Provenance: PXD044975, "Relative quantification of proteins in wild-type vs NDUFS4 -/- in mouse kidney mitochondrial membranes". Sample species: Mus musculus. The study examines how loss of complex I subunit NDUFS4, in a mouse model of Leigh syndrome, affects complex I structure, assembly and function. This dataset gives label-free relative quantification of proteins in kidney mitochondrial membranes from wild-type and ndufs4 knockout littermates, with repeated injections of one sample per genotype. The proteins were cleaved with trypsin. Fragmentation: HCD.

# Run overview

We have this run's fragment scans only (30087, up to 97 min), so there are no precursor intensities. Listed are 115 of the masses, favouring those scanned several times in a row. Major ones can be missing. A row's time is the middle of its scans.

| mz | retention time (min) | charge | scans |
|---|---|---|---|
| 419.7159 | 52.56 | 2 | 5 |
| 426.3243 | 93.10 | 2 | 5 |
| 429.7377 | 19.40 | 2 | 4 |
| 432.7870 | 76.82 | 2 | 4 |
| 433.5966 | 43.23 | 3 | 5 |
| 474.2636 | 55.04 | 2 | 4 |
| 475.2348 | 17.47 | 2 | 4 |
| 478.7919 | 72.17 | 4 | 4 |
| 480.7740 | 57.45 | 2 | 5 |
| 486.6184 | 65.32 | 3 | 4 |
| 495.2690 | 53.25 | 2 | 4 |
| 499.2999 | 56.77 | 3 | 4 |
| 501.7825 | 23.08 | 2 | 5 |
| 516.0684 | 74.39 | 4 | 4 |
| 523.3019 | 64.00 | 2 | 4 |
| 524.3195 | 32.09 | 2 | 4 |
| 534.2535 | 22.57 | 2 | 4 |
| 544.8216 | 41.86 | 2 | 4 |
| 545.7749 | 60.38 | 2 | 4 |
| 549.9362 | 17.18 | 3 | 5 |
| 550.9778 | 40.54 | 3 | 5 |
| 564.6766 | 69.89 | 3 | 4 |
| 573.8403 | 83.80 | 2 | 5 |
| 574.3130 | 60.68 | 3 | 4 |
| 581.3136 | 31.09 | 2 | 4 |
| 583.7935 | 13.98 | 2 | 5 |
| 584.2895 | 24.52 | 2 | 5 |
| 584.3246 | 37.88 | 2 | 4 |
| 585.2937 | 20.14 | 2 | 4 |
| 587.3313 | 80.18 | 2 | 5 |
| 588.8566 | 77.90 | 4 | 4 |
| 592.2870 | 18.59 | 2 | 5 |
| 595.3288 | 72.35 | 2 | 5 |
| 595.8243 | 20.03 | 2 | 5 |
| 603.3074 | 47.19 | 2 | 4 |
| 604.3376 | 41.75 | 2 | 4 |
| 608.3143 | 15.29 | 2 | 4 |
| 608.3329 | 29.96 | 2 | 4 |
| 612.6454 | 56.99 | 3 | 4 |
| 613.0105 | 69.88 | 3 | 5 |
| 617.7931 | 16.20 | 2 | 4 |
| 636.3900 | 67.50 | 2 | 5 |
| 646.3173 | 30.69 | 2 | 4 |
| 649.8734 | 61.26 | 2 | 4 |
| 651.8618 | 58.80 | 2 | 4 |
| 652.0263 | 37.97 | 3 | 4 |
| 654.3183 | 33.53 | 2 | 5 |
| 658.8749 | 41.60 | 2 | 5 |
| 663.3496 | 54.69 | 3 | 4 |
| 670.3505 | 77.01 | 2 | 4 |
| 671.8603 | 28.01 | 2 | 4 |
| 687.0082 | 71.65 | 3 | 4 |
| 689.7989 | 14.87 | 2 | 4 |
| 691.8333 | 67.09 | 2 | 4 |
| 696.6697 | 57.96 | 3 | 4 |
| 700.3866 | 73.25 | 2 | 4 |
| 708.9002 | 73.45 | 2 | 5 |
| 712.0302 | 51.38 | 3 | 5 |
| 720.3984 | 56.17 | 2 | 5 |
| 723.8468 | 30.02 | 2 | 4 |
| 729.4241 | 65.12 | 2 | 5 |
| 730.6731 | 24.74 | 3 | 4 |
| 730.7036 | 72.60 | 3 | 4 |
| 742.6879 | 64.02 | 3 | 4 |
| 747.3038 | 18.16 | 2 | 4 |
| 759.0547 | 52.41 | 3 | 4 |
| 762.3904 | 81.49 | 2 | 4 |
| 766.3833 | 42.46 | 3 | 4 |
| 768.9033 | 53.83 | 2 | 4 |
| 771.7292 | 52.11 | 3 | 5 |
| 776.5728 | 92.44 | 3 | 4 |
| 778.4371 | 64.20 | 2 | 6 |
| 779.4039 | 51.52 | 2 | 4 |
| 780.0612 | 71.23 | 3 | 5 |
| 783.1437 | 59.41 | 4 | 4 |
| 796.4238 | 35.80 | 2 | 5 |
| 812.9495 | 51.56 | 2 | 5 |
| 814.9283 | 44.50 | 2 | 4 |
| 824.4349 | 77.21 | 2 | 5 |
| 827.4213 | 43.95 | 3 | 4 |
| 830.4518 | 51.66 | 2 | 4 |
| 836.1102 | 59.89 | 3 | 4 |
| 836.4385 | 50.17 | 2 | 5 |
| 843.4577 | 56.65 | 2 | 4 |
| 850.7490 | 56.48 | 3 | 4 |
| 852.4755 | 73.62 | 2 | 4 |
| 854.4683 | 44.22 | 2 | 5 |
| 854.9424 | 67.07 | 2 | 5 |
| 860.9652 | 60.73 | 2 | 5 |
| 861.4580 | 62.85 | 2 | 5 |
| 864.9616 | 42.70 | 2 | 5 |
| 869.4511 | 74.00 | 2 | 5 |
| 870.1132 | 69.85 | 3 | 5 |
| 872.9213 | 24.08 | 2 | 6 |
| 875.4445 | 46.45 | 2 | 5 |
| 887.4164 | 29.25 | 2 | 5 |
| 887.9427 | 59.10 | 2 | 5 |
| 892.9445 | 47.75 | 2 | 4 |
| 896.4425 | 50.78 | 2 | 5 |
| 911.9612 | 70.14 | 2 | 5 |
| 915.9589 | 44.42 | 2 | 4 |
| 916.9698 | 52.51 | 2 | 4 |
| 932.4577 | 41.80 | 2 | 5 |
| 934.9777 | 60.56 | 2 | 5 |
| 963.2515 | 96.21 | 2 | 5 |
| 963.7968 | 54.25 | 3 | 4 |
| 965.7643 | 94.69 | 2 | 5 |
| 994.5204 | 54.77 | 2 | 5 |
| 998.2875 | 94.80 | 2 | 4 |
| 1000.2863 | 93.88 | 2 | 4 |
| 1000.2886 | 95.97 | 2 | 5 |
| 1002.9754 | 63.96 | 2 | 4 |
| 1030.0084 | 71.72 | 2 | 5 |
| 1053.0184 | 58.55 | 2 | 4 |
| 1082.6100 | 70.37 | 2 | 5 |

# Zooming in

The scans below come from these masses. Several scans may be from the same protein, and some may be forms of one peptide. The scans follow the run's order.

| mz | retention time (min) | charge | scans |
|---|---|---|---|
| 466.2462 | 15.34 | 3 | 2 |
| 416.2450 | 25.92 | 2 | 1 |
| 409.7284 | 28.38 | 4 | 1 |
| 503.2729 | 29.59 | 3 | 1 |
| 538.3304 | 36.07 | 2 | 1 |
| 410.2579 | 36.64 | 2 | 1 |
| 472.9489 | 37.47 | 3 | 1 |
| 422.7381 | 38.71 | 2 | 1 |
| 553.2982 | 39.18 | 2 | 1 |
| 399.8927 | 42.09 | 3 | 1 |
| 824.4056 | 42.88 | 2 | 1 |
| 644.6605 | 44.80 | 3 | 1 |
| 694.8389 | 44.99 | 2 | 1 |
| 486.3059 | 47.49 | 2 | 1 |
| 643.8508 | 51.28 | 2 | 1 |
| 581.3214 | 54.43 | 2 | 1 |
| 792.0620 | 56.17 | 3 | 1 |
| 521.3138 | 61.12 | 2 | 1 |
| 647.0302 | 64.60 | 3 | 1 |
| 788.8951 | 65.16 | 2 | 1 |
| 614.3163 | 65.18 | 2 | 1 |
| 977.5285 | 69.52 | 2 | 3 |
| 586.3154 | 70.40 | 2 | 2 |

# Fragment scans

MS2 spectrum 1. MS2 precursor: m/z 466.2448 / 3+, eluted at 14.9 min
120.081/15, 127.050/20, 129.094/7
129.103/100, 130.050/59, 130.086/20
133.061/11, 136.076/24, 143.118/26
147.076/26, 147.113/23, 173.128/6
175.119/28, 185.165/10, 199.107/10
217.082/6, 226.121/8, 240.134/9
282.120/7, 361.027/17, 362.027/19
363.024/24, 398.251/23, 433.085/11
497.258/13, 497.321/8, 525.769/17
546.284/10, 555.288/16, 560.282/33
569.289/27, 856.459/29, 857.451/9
Peptide: RVAAVETEHGSIQ (99%)
Fragment assignments: 147.076 [y(1) +Q], 398.251 [b(4)], 497.321 [b(5) +V], 856.459 [b(8) +ETE], 497.258 [b(9)++ +H], 525.769 [b(10)++ +G], 569.289 [b(11)++ +S], 130.050 [y(1)-NH3], 120.081 [b(2)-NH3++], 560.282 [b(11)-H2O++], 282.120 [int(HGS)]

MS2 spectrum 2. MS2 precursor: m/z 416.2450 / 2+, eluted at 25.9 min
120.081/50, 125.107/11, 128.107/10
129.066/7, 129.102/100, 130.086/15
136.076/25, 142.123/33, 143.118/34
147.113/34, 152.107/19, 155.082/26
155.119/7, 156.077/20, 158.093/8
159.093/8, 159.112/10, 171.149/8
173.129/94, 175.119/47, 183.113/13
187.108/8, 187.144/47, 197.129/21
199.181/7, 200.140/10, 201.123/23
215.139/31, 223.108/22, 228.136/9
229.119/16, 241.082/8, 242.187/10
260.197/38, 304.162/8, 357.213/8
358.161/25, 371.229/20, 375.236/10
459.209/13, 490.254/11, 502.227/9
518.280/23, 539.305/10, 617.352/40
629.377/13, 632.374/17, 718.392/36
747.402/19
Peptide: LTVEELK (98%)
Fragment assignments: 147.113 [y(1) +K], 260.197 [y(2) +L], 518.280 [y(4) +EE], 617.352 [y(5) +V], 718.392 [y(6) +T], 215.139 [b(2) +LT], 129.102 [y(1)-H2O], 130.086 [y(1)-NH3], 242.187 [y(2)-H2O], 371.229 [y(3)-H2O], 197.129 [b(2)-H2O], 187.144 [a(2)], 358.161 [int(VEE)], 459.209 [int(TVEE)]

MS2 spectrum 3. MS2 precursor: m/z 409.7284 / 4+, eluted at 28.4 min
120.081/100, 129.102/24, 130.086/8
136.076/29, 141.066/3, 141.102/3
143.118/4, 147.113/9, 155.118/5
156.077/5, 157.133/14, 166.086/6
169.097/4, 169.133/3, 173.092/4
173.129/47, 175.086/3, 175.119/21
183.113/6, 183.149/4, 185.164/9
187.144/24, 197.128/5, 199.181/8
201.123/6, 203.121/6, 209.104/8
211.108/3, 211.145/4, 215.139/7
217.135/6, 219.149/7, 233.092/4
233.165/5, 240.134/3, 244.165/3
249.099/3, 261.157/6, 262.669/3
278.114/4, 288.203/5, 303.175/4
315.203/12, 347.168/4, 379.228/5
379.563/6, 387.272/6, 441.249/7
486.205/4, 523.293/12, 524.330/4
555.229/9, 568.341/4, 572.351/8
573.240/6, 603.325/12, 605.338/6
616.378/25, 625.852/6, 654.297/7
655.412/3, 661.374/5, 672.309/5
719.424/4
Peptide: NTVADDRVQLHVLR (90%)
Fragment assignments: 175.119 [y(1) +R], 288.203 [y(2) +L], 387.272 [y(3) +V], 524.330 [y(4) +H], 262.669 [y(4)++], 568.341 [y(9)++], 379.228 [y(9)+++], 625.852 [y(10)++ +D], 661.374 [y(11)++ +A], 441.249 [y(11)+++], 379.563 [y(9)+++ iso1]

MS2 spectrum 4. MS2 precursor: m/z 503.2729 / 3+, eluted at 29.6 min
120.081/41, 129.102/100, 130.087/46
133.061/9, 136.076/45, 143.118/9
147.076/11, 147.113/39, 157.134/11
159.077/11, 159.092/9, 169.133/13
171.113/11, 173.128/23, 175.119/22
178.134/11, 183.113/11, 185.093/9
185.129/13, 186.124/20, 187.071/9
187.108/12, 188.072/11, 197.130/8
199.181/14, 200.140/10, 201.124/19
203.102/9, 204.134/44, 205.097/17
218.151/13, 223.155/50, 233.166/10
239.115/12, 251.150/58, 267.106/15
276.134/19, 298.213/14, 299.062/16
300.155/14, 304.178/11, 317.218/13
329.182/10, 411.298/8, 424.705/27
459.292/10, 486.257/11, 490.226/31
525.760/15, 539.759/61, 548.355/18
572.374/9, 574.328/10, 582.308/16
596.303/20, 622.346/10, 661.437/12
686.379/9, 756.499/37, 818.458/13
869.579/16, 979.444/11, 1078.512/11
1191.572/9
Peptide: HENVRPDMVLLGK (99%)
Fragment assignments: 147.113 [y(1) +K], 204.134 [y(2) +G], 317.218 [y(3) +L], 267.106 [b(2) +HE], 424.705 [b(7)++], 979.444 [b(8) +M], 490.226 [b(8)++], 1078.512 [b(9) +V], 539.759 [b(9)++], 596.303 [b(10)++ +L], 129.102 [y(1)-H2O], 130.087 [y(1)-NH3], 186.124 [y(2)-H2O], 187.108 [y(2)-NH3], 239.115 [a(2)]

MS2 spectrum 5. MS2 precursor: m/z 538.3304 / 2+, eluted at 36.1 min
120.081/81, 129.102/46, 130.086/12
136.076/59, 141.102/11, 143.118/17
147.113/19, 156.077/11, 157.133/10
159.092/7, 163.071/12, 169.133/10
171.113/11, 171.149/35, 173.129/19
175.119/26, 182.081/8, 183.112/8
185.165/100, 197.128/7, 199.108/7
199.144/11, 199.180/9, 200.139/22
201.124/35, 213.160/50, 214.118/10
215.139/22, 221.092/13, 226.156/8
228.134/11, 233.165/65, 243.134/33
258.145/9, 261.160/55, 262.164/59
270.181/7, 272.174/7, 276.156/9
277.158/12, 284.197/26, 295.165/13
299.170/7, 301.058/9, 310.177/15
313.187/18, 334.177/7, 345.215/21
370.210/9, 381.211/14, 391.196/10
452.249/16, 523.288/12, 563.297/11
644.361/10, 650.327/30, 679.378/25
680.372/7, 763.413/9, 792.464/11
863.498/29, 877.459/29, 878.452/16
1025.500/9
Peptide: IVALGVAAAYK (99%)
Fragment assignments: 147.113 [y(1) +K], 310.177 [y(2) +Y], 381.211 [y(3) +A], 452.249 [y(4) +A], 523.288 [y(5) +A], 679.378 [y(7) +GV], 792.464 [y(8) +L], 863.498 [y(9) +A], 213.160 [b(2) +IV], 284.197 [b(3) +A], 129.102 [y(1)-H2O], 130.086 [y(1)-NH3], 185.165 [a(2)], 214.118 [int(AAA)], 228.134 [int(GVA)], 270.181 [int(LGV)], 299.170 [int(GVAA)], 313.187 [int(VAAA)], 136.076 [imm Y]

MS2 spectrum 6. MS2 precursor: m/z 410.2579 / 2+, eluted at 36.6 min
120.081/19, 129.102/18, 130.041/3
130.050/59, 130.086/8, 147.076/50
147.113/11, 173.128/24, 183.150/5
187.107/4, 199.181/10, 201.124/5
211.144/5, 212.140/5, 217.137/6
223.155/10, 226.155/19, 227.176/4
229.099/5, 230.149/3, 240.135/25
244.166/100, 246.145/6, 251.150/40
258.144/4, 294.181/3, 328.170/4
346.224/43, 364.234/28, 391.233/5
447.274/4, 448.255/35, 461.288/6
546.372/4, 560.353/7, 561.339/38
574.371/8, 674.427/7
Peptide: HLLPLVQ (95%)
Fragment assignments: 147.076 [y(1) +Q], 246.145 [y(2) +V], 251.150 [b(2) +HL], 364.234 [b(3) +L], 461.288 [b(4) +P], 574.371 [b(5) +L], 130.050 [y(1)-NH3], 346.224 [b(3)-H2O], 223.155 [a(2)], 546.372 [a(5)]

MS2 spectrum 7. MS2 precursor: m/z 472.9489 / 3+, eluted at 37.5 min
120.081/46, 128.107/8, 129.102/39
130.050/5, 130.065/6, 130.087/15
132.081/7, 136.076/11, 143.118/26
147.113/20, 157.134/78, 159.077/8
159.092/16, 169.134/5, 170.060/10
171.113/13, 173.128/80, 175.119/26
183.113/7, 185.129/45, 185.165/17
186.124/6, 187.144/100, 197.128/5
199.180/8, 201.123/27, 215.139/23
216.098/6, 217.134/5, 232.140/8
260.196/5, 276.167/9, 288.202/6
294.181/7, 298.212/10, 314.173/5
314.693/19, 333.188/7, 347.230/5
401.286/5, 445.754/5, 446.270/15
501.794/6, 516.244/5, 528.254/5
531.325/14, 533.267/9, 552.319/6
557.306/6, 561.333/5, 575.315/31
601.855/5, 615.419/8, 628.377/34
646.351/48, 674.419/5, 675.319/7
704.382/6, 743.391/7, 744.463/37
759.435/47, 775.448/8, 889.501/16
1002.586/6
Peptide: TLVTLGKEDLSIK (99%)
Fragment assignments: 147.113 [y(1) +K], 260.196 [y(2) +I], 347.230 [y(3) +S], 704.382 [y(6) +EDL], 889.501 [y(8) +GK], 1002.586 [y(9) +L], 501.794 [y(9)++], 552.319 [y(10)++ +T], 601.855 [y(11)++ +V], 215.139 [b(2) +TL], 129.102 [y(1)-H2O], 130.087 [y(1)-NH3], 197.128 [b(2)-H2O], 187.144 [a(2)]
Probably mixed in: AILAELTGR (2+, m/z 472.28): 175.119 [y(1)], 185.129 [b(2)], 232.140 [y(2)], 298.212 [b(3)], 333.188 [y(3)], 446.270 [y(4)], 575.315 [y(5)], 646.351 [y(6)], 759.435 [y(7)]

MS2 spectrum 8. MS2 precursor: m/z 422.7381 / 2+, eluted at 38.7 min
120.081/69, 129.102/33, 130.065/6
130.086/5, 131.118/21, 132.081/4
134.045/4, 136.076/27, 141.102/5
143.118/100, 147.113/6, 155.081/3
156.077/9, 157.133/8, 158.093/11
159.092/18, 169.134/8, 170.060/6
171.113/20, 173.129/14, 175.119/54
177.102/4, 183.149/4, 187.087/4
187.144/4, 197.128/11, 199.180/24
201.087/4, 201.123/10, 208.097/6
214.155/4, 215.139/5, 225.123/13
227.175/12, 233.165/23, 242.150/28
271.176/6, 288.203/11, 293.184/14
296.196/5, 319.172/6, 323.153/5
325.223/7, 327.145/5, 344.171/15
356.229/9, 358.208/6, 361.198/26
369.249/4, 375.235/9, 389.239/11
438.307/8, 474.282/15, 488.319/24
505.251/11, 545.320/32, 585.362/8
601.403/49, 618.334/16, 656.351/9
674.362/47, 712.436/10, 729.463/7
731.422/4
Peptide: GLEAIWR (99%)
Fragment assignments: 175.119 [y(1) +R], 361.198 [y(2) +W], 474.282 [y(3) +I], 545.320 [y(4) +A], 674.362 [y(5) +E], 171.113 [b(2) +GL], 158.093 [y(1)-NH3], 344.171 [y(2)-NH3], 656.351 [y(5)-H2O], 143.118 [a(2)], 159.092 [imm W]

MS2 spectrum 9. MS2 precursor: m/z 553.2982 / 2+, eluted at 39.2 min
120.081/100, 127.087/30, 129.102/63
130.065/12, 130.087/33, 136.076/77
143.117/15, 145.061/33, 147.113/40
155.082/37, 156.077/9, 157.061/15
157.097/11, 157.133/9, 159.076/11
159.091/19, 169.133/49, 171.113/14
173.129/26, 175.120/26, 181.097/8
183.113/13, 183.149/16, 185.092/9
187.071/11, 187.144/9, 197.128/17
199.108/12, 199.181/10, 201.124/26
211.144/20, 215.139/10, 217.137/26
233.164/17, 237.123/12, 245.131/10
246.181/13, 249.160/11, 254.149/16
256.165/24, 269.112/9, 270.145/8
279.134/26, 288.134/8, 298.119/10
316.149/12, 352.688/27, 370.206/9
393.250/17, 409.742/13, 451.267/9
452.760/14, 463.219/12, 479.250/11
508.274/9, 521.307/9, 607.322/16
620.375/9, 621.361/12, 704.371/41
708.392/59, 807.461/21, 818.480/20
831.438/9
Peptide: SGGPVSLDFVK (99%)
Fragment assignments: 147.113 [y(1) +K], 246.181 [y(2) +V], 393.250 [y(3) +F], 508.274 [y(4) +D], 621.361 [y(5) +L], 708.392 [y(6) +S], 807.461 [y(7) +V], 452.760 [y(8)++ +P], 145.061 [b(2) +SG], 129.102 [y(1)-H2O], 130.087 [y(1)-NH3], 254.149 [int(GPV)], 316.149 [int(SLD)], 463.219 [int(SLDF)], 120.081 [imm F]

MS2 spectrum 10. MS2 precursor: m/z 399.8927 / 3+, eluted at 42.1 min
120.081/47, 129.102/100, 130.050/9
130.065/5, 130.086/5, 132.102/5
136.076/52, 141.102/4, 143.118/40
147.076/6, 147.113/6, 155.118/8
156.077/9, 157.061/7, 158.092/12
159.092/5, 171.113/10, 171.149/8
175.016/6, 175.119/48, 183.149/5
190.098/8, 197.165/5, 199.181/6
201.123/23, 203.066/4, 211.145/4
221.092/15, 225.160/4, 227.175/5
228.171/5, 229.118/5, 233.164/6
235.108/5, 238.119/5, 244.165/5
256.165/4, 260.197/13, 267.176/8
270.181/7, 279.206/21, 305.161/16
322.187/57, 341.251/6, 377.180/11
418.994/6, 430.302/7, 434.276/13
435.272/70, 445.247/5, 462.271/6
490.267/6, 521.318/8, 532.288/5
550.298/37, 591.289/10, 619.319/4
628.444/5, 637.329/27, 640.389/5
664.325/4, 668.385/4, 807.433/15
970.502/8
Peptide: VKYGLSDLFR (99%)
Fragment assignments: 175.119 [y(1) +R], 322.187 [y(2) +F], 435.272 [y(3) +L], 550.298 [y(4) +D], 637.329 [y(5) +S], 807.433 [y(7) +GL], 970.502 [y(8) +Y], 228.171 [b(2) +VK], 158.092 [y(1)-NH3], 305.161 [y(2)-NH3], 532.288 [y(4)-H2O], 619.319 [y(5)-H2O], 211.145 [b(2)-NH3], 143.118 [int(GL-CO)], 171.113 [int(GL)], 201.123 [int(LS)], 203.066 [int(SD)], 221.092 [int(YG)], 229.118 [int(DL)], 462.271 [int(KYGL)], 120.081 [imm F], 136.076 [imm Y]

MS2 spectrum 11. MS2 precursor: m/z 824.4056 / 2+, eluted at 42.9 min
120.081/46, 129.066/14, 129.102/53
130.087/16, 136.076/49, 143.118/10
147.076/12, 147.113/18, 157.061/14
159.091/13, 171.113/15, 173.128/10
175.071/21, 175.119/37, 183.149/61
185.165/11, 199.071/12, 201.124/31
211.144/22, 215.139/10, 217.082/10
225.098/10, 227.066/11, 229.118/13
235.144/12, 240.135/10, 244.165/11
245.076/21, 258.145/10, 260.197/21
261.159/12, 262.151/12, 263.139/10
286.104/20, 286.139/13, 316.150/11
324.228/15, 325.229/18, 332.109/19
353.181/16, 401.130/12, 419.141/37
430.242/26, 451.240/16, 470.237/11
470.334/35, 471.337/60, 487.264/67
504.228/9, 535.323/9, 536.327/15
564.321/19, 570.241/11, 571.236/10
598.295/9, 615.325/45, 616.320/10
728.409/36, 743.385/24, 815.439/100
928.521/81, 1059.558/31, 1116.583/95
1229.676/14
Peptide: SSEDLGMLSIQGPASR (99%)
Fragment assignments: 175.119 [y(1) +R], 262.151 [y(2) +S], 430.242 [y(4) +PA], 487.264 [y(5) +G], 615.325 [y(6) +Q], 728.409 [y(7) +I], 815.439 [y(8) +S], 928.521 [y(9) +L], 1059.558 [y(10) +M], 1116.583 [y(11) +G], 1229.676 [y(12) +L], 175.071 [b(2) +SS], 419.141 [b(4) +ED], 470.237 [y(5)-NH3], 598.295 [y(6)-NH3], 157.061 [b(2)-H2O], 286.104 [b(3)-H2O], 401.130 [b(4)-H2O], 571.236 [b(6)-H2O], 147.076 [a(2)], 143.118 [int(LG-CO)], 171.113 [int(LG)], 173.128 [int(LS-CO)], 199.071 [int(SE-H2O)], 201.124 [int(LS)], 217.082 [int(SE)], 227.066 [int(ED-H2O)], 229.118 [int(DL)], 245.076 [int(ED)], 286.139 [int(DLG)], 332.109 [int(SED)]

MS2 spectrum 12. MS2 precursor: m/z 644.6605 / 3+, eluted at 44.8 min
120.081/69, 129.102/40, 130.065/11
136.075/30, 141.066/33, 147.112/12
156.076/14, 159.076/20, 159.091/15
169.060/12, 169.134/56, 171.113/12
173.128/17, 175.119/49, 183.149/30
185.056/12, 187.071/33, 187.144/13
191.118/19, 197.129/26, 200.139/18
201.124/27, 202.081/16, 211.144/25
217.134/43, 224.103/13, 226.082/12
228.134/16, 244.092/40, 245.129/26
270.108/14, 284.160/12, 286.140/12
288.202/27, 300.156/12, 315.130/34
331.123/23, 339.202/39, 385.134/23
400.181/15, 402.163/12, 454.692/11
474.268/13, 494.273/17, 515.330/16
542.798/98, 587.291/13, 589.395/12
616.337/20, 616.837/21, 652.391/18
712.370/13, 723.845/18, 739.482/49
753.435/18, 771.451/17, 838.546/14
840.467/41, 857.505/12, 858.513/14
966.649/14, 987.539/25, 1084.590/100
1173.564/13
Peptide: ADLSNEAFPFSTHQLVR (99%)
Fragment assignments: 175.119 [y(1) +R], 515.330 [y(4) +QLV], 652.391 [y(5) +H], 753.435 [y(6) +T], 840.467 [y(7) +S], 987.539 [y(8) +F], 494.273 [y(8)++], 1084.590 [y(9) +P], 542.798 [y(9)++], 616.337 [y(10)++ +F], 187.071 [b(2) +AD], 300.156 [b(3) +L], 169.060 [b(2)-H2O], 159.076 [a(2)], 315.130 [int(NEA)], 331.123 [int(SNE)], 402.163 [int(SNEA)], 120.081 [imm F], 616.837 [y(10)++ iso1]

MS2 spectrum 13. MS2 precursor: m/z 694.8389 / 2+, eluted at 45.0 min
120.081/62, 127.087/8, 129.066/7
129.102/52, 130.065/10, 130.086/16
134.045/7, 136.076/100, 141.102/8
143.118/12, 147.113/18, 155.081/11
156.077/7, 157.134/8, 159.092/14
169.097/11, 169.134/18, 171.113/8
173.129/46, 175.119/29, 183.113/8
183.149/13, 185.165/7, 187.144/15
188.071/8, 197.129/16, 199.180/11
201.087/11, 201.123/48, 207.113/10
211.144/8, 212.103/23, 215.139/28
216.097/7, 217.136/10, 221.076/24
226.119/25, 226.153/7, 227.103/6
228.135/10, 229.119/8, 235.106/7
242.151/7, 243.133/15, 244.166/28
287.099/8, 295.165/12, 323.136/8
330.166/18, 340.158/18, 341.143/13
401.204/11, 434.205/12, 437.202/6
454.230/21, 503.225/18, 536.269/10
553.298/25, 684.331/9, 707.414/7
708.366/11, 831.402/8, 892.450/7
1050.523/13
Peptide: NPELVPQNYISD (99%)
Fragment assignments: 134.045 [y(1) +D], 221.076 [y(2) +S], 212.103 [b(2) +NP], 341.143 [b(3) +E], 454.230 [b(4) +L], 553.298 [b(5) +V], 892.450 [b(8) +PQN], 323.136 [b(3)-H2O], 437.202 [b(4)-NH3], 536.269 [b(5)-NH3], 503.225 [int(PQNY)], 136.076 [imm Y]

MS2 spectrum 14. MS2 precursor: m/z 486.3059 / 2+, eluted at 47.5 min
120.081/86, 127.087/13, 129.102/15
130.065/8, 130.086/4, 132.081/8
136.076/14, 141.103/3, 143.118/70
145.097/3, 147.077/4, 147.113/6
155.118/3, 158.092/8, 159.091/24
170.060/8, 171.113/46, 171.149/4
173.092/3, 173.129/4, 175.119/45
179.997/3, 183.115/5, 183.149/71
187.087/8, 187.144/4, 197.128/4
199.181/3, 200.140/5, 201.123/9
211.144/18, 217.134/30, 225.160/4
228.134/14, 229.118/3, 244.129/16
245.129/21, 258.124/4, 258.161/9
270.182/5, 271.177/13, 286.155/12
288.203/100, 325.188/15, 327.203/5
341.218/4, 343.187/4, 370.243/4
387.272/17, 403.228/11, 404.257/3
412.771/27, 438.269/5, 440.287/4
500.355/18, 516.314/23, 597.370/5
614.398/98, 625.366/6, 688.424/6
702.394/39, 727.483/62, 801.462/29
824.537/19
Peptide: FPINIVLR (99%)
Fragment assignments: 175.119 [y(1) +R], 288.203 [y(2) +L], 387.272 [y(3) +V], 500.355 [y(4) +I], 614.398 [y(5) +N], 727.483 [y(6) +I], 824.537 [y(7) +P], 412.771 [y(7)++], 245.129 [b(2) +FP], 158.092 [y(1)-NH3], 271.177 [y(2)-NH3], 370.243 [y(3)-NH3], 597.370 [y(5)-NH3], 404.257 [y(7)-NH3++], 217.134 [a(2)], 183.149 [int(PI-CO)], 200.140 [int(IN-CO)], 211.144 [int(PI)], 228.134 [int(IN)], 325.188 [int(PIN)], 327.203 [int(NIV)], 341.218 [int(INI)], 438.269 [int(PINI)], 440.287 [int(INIV)], 120.081 [imm F]

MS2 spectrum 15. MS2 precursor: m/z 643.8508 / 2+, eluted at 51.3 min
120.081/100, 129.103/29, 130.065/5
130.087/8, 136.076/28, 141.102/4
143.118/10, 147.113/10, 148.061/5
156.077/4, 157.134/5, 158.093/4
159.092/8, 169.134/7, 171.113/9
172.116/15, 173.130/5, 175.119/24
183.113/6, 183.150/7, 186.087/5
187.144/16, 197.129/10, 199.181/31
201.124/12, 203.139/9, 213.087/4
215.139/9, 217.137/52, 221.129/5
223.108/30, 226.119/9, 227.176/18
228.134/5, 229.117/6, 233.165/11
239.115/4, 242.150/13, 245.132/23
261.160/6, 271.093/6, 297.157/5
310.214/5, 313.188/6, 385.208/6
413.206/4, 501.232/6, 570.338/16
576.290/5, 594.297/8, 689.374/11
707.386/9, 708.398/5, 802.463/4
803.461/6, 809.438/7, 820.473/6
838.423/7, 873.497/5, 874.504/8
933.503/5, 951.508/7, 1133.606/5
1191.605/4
Peptide: MLINQHTLLFG (65%)
Fragment assignments: 223.108 [y(2) +FG], 245.132 [b(2) +ML], 838.423 [b(7)], 951.508 [b(8) +L], 933.503 [b(8)-H2O], 217.137 [a(2)], 120.081 [imm F]

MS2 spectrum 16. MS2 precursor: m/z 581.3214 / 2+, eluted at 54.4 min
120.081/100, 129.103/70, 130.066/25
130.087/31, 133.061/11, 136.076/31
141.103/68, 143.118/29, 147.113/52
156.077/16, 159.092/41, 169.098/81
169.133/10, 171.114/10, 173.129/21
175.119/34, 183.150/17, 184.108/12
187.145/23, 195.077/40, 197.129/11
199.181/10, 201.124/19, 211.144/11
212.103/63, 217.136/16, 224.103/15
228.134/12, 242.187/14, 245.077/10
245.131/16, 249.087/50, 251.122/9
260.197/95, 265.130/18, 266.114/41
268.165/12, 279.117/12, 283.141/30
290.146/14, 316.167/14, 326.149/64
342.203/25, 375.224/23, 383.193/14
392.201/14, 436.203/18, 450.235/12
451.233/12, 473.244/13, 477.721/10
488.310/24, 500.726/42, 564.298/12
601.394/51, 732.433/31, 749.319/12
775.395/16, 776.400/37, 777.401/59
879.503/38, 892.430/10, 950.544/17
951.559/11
Peptide: NPAFMLLDLK (99%)
Fragment assignments: 147.113 [y(1) +K], 260.197 [y(2) +L], 375.224 [y(3) +D], 488.310 [y(4) +L], 601.394 [y(5) +L], 732.433 [y(6) +M], 879.503 [y(7) +F], 950.544 [y(8) +A], 212.103 [b(2) +NP], 283.141 [b(3) +A], 129.103 [y(1)-H2O], 130.087 [y(1)-NH3], 242.187 [y(2)-H2O], 195.077 [b(2)-NH3], 265.130 [b(3)-H2O], 266.114 [b(3)-NH3], 184.108 [a(2)], 316.167 [int(PAF)], 342.203 [int(LLD)], 392.201 [int(FML)], 473.244 [int(MLLD)], 120.081 [imm F]

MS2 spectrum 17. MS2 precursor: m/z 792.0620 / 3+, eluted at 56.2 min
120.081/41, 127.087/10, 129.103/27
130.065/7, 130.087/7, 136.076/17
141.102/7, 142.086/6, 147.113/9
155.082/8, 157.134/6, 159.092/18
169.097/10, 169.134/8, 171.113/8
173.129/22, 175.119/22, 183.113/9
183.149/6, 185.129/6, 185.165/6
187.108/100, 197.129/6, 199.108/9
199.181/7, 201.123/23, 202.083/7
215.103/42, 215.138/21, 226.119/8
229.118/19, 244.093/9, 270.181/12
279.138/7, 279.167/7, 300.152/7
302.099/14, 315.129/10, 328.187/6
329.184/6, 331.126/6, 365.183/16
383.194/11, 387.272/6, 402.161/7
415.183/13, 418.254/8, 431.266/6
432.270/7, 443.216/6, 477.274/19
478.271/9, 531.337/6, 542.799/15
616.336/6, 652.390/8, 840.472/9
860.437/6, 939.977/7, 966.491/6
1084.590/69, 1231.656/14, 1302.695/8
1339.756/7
Relative to scan 12, this peptide measures about 442.20 Da heavier. The peaks in common include that scan's y(1), y(5), y(7), y(9), y(9)++ and y(10)++.
Peptide: DVLDADLSNEAFPFSTHQLVR (99%)
Fragment assignments: 175.119 [y(1) +R], 387.272 [y(3) +LV], 652.390 [y(5) +HQ], 840.472 [y(7) +ST], 1084.590 [y(9) +PF], 542.799 [y(9)++], 1231.656 [y(10) +F], 616.336 [y(10)++], 1302.695 [y(11) +A], 966.491 [y(17)++], 215.103 [b(2) +DV], 328.187 [b(3) +L], 443.216 [b(4) +D], 187.108 [a(2)], 173.129 [int(LS-CO)], 183.113 [int(LS-H2O)], 201.123 [int(LS)], 202.083 [int(SN)], 229.118 [int(LD)], 244.093 [int(NE)], 302.099 [int(DAD)], 315.129 [int(NEA)], 331.126 [int(SNE)], 402.161 [int(SNEA)], 415.183 [int(LDAD)], 120.081 [imm F]

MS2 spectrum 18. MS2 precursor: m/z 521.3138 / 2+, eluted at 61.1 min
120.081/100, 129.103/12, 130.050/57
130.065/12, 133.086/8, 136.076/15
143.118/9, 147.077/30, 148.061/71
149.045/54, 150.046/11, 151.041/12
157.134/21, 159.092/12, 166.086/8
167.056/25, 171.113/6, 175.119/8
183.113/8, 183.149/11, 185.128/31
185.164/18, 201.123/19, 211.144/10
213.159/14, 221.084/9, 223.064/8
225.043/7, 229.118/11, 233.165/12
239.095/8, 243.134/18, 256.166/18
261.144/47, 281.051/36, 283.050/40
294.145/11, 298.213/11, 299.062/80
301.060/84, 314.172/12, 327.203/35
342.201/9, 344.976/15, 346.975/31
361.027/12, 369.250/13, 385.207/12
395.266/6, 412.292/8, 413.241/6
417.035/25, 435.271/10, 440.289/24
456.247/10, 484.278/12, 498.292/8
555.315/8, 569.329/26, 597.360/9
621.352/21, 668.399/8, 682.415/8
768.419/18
Peptide: IAIAALEVLE (99%)
Fragment assignments: 148.061 [y(1) +E], 261.144 [y(2) +L], 185.128 [b(2) +IA], 298.213 [b(3) +I], 369.250 [b(4) +A], 440.289 [b(5) +A], 682.415 [b(7) +LE], 130.050 [y(1)-H2O], 243.134 [y(2)-H2O], 342.201 [y(3)-H2O], 157.134 [a(2)], 412.292 [a(5)], 256.166 [int(AIA)], 314.172 [int(ALE)], 327.203 [int(AIAA)], 385.207 [int(AALE)], 413.241 [int(ALEV)]

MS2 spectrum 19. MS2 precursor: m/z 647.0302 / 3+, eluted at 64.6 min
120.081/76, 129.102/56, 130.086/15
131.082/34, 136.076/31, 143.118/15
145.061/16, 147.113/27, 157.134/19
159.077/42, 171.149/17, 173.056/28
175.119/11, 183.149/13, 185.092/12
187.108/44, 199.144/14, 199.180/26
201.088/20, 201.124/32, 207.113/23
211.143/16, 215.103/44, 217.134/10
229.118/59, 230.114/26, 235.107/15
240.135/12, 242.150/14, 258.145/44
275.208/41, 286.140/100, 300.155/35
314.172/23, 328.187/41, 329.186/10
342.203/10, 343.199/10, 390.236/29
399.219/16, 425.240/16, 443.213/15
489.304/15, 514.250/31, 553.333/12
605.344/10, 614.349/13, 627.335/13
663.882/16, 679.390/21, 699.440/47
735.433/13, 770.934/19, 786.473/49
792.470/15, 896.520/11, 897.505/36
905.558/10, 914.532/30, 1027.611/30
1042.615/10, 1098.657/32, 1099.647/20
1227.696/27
Peptide: DGLLDVVEALQSPLVDKK (99%)
Fragment assignments: 147.113 [y(1) +K], 275.208 [y(2) +K], 390.236 [y(3) +D], 489.304 [y(4) +V], 699.440 [y(6) +PL], 786.473 [y(7) +S], 914.532 [y(8) +Q], 1027.611 [y(9) +L], 1098.657 [y(10) +A], 1227.696 [y(11) +E], 614.349 [y(11)++], 663.882 [y(12)++ +V], 770.934 [y(14)++ +DV], 173.056 [b(2) +DG], 286.140 [b(3) +L], 514.250 [b(5) +LD], 129.102 [y(1)-H2O], 130.086 [y(1)-NH3], 187.108 [y(3)-NH3++], 896.520 [y(8)-H2O], 897.505 [y(8)-NH3], 605.344 [y(11)-H2O++], 145.061 [a(2)], 258.145 [a(3)], 171.149 [int(VV-CO)], 183.149 [int(PL-CO)], 185.092 [int(SP)], 199.144 [int(VV)], 201.088 [int(EA)], 201.124 [int(LD-CO)], 211.143 [int(PL)], 215.103 [int(DV)], 229.118 [int(LD)], 242.150 [int(LQ)], 300.155 [int(VEA)], 314.172 [int(DVV)], 328.187 [int(LDV)], 342.203 [int(LLD)], 343.199 [int(VDK)], 425.240 [int(PLVD)], 443.213 [int(DVVE)], 553.333 [int(PLVDK)]

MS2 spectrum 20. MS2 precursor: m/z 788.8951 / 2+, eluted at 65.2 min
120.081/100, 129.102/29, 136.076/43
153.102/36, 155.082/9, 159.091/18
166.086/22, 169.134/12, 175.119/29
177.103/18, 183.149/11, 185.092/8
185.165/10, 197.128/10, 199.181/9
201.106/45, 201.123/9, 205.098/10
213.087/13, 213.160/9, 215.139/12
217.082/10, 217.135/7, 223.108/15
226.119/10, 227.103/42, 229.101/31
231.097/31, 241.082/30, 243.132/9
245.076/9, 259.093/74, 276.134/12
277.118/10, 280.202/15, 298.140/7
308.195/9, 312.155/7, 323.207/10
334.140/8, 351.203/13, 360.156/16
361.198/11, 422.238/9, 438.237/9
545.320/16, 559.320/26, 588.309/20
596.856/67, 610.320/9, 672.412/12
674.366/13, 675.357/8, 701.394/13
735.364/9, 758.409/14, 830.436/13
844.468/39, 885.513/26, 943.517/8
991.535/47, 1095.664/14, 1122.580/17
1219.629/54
Relative to scan 8, the neutral mass is about 732.31 Da heavier. The peaks in common include that scan's y(1), y(2), y(4) and y(5).
Peptide: EEVPMFGLEAIWR (99%)
Fragment assignments: 175.119 [y(1) +R], 361.198 [y(2) +W], 545.320 [y(4) +AI], 674.366 [y(5) +E], 844.468 [y(7) +GL], 991.535 [y(8) +F], 1122.580 [y(9) +M], 1219.629 [y(10) +P], 610.320 [y(10)++], 259.093 [b(2) +EE], 241.082 [b(2)-H2O], 231.097 [a(2)], 120.081 [imm F], 159.091 [imm W]

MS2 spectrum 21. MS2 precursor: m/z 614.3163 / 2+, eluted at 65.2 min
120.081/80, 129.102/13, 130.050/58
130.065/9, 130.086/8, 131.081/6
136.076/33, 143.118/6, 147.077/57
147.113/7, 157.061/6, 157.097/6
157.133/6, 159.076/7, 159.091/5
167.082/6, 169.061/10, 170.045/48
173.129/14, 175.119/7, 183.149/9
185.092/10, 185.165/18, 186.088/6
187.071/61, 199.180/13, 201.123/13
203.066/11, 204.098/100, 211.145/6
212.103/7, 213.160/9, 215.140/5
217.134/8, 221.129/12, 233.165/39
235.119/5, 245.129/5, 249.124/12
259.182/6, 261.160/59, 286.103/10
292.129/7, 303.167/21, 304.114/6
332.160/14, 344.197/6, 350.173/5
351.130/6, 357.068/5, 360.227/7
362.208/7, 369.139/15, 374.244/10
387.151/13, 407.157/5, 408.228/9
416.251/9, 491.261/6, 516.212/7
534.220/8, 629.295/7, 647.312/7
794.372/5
Peptide: SDTTFLFLVGQ (99%)
Fragment assignments: 147.077 [y(1) +Q], 204.098 [y(2) +G], 303.167 [y(3) +V], 416.251 [y(4) +L], 203.066 [b(2) +SD], 304.114 [b(3) +T], 130.050 [y(1)-NH3], 186.088 [y(2)-H2O], 187.071 [y(2)-NH3], 286.103 [b(3)-H2O], 387.151 [b(4)-H2O], 534.220 [b(5)-H2O], 794.372 [b(7)-H2O], 129.102 [int(VG-CO)], 157.097 [int(VG)], 185.165 [int(LV-CO)], 213.160 [int(LV)], 221.129 [int(TF-CO)], 233.165 [int(FL-CO)], 249.124 [int(TF)], 261.160 [int(FL)], 332.160 [int(TTF-H2O)], 344.197 [int(TFL-H2O)], 350.173 [int(TTF)], 360.227 [int(FLV)], 362.208 [int(TFL)], 374.244 [int(LFL)], 408.228 [int(FLF)], 120.081 [imm F]

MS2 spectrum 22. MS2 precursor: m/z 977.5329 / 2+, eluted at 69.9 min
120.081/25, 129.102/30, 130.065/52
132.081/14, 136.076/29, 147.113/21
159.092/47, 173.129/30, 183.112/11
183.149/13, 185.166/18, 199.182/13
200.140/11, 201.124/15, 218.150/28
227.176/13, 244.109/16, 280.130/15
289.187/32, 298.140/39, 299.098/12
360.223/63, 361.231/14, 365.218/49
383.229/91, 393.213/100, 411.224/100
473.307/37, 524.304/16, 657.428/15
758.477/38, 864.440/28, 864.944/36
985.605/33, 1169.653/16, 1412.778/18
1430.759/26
Peptide: (-17.03)-QVSLLGWSDGGITALIAAAK (99%)
Fragment assignments: 147.113 [y(1) +K], 218.150 [y(2) +A], 289.187 [y(3) +A], 360.223 [y(4) +A], 473.307 [y(5) +I], 657.428 [y(7) +AL], 758.477 [y(8) +T], 985.605 [y(11) +GGI], 1430.759 [y(15)], 298.140 [b(3) +(-17.03)-QVS], 411.224 [b(4) +L], 524.304 [b(5) +L], 129.102 [y(1)-H2O], 200.140 [y(2)-H2O], 201.124 [y(2)-NH3], 1169.653 [y(13)-H2O], 280.130 [b(3)-H2O], 393.213 [b(4)-H2O], 183.112 [a(2)], 383.229 [a(4)], 199.182 [int(LL-CO)], 227.176 [int(LL)], 244.109 [int(GW)], 159.092 [imm W]

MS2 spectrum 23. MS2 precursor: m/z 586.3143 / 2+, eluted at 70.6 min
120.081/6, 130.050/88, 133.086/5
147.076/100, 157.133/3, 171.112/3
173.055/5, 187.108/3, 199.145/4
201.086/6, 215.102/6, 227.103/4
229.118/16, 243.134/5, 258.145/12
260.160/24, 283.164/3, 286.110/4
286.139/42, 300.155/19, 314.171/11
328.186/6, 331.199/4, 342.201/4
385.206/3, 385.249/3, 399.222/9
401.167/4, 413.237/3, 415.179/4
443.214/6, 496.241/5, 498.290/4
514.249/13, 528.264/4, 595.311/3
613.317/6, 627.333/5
Against scan 19, this peptide measures about 767.45 Da lighter. Shared peaks include that scan's b(2), b(3) and b(5). Shifted by that mass: scan 19's y(8) to 147.076 (y(1) here), y(9) to 260.160 (y(2) here), y(10) to 331.199 (y(3) here).
Peptide: DGLLDVVEALQ (99%)
Fragment assignments: 147.076 [y(1) +Q], 260.160 [y(2) +L], 331.199 [y(3) +A], 173.055 [b(2) +DG], 286.139 [b(3) +L], 399.222 [b(4) +L], 514.249 [b(5) +D], 613.317 [b(6) +V], 130.050 [y(1)-NH3], 243.134 [y(2)-NH3], 314.171 [y(3)-NH3], 443.214 [y(4)-NH3], 496.241 [b(5)-H2O], 595.311 [b(6)-H2O], 258.145 [a(3)], 171.112 [int(GL)], 187.108 [int(DV-CO)], 199.145 [int(VV)], 201.086 [int(EA)], 215.102 [int(DV)], 229.118 [int(LD)], 300.155 [int(VEA)], 328.186 [int(LDV)], 342.201 [int(LLD)], 413.237 [int(VEAL)]

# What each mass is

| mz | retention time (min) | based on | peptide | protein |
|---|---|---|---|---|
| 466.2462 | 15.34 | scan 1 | RVAAVETEHGSIQ | Sardh |
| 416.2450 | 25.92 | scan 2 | LTVEELK | Slc22a8 (or a close relative) |
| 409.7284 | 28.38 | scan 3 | NTVADDRVQLHVLR | Pm20d1 |
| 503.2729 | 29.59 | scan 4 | HENVRPDMVLLGK | Oat |
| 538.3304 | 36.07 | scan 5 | IVALGVAAAYK | Cox6c |
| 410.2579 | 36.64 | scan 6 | HLLPLVQ | Bphl (or a close relative) |
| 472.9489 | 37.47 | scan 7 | TLVTLGKEDLSIK | Pdk3 |
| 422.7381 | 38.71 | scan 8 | GLEAIWR | Sardh |
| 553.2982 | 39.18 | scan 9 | SGGPVSLDFVK | Sardh |
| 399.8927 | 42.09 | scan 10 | VKYGLSDLFR | Slc22a8 |
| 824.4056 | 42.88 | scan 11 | SSEDLGMLSIQGPASR | Sardh |
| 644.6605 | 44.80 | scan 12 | ADLSNEAFPFSTHQLVR | Sardh |
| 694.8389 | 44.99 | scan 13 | NPELVPQNYISD | Vwa8 |
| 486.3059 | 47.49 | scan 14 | FPINIVLR | Pm20d1 |
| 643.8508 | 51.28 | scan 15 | MLINQHTLLFG (uncertain) | Pdk3, if the peptide is right |
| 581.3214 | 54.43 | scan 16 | NPAFMLLDLK | Dbt |
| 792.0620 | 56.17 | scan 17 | DVLDADLSNEAFPFSTHQLVR | Sardh |
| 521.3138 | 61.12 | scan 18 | IAIAALEVLE | Oat |
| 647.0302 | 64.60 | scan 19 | DGLLDVVEALQSPLVDKK | Acot2 |
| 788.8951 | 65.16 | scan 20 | EEVPMFGLEAIWR | Sardh |
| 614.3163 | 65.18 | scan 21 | SDTTFLFLVGQ | Acot2 (or a close relative) |
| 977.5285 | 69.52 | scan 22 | (-17.03)-QVSLLGWSDGGITALIAAAK | Bphl |
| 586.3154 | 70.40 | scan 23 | DGLLDVVEALQ | Acot2 |

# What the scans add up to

- Scans 1, 8, 9, 11, 12, 17 and 20: 7 peptides of Sarcosine dehydrogenase, mitochondrial (Sardh, Q99LB7). These scans cover residues 252-264, 677-692, 697-717, 833-845 and 875-885 of its 919 residues.
- Scans 2 and 10: 2 peptides of Organic anion transporter 3 (Slc22a8, O88909). These scans cover residues 292-298 and 310-319 of its 537 residues. 1 of the peptides could also come from a close relative.
- Scans 3 and 14: 2 peptides of N-fatty-acyl-amino acid synthase/hydrolase PM20D1 (Pm20d1, Q8C165). These scans cover residues 305-312 and 380-393 of its 503 residues.
- Scans 4 and 18: 2 peptides of Ornithine aminotransferase, mitochondrial (Oat, P29758). These scans cover residues 280-292 and 332-341 of its 439 residues.
- Scans 6 and 22: 2 peptides of Serine hydrolase BPHL (Bphl, Q8R164). These scans cover residues 132-151 and 227-233 of its 291 residues. 1 of the peptides could also come from a close relative.
- Scans 19, 21 and 23: 3 peptides of Acyl-coenzyme A thioesterase 2, mitochondrial (Acot2, Q9QYR9). These scans cover residues 328-345 and 353-363 of its 453 residues. 1 of the peptides could also come from a close relative.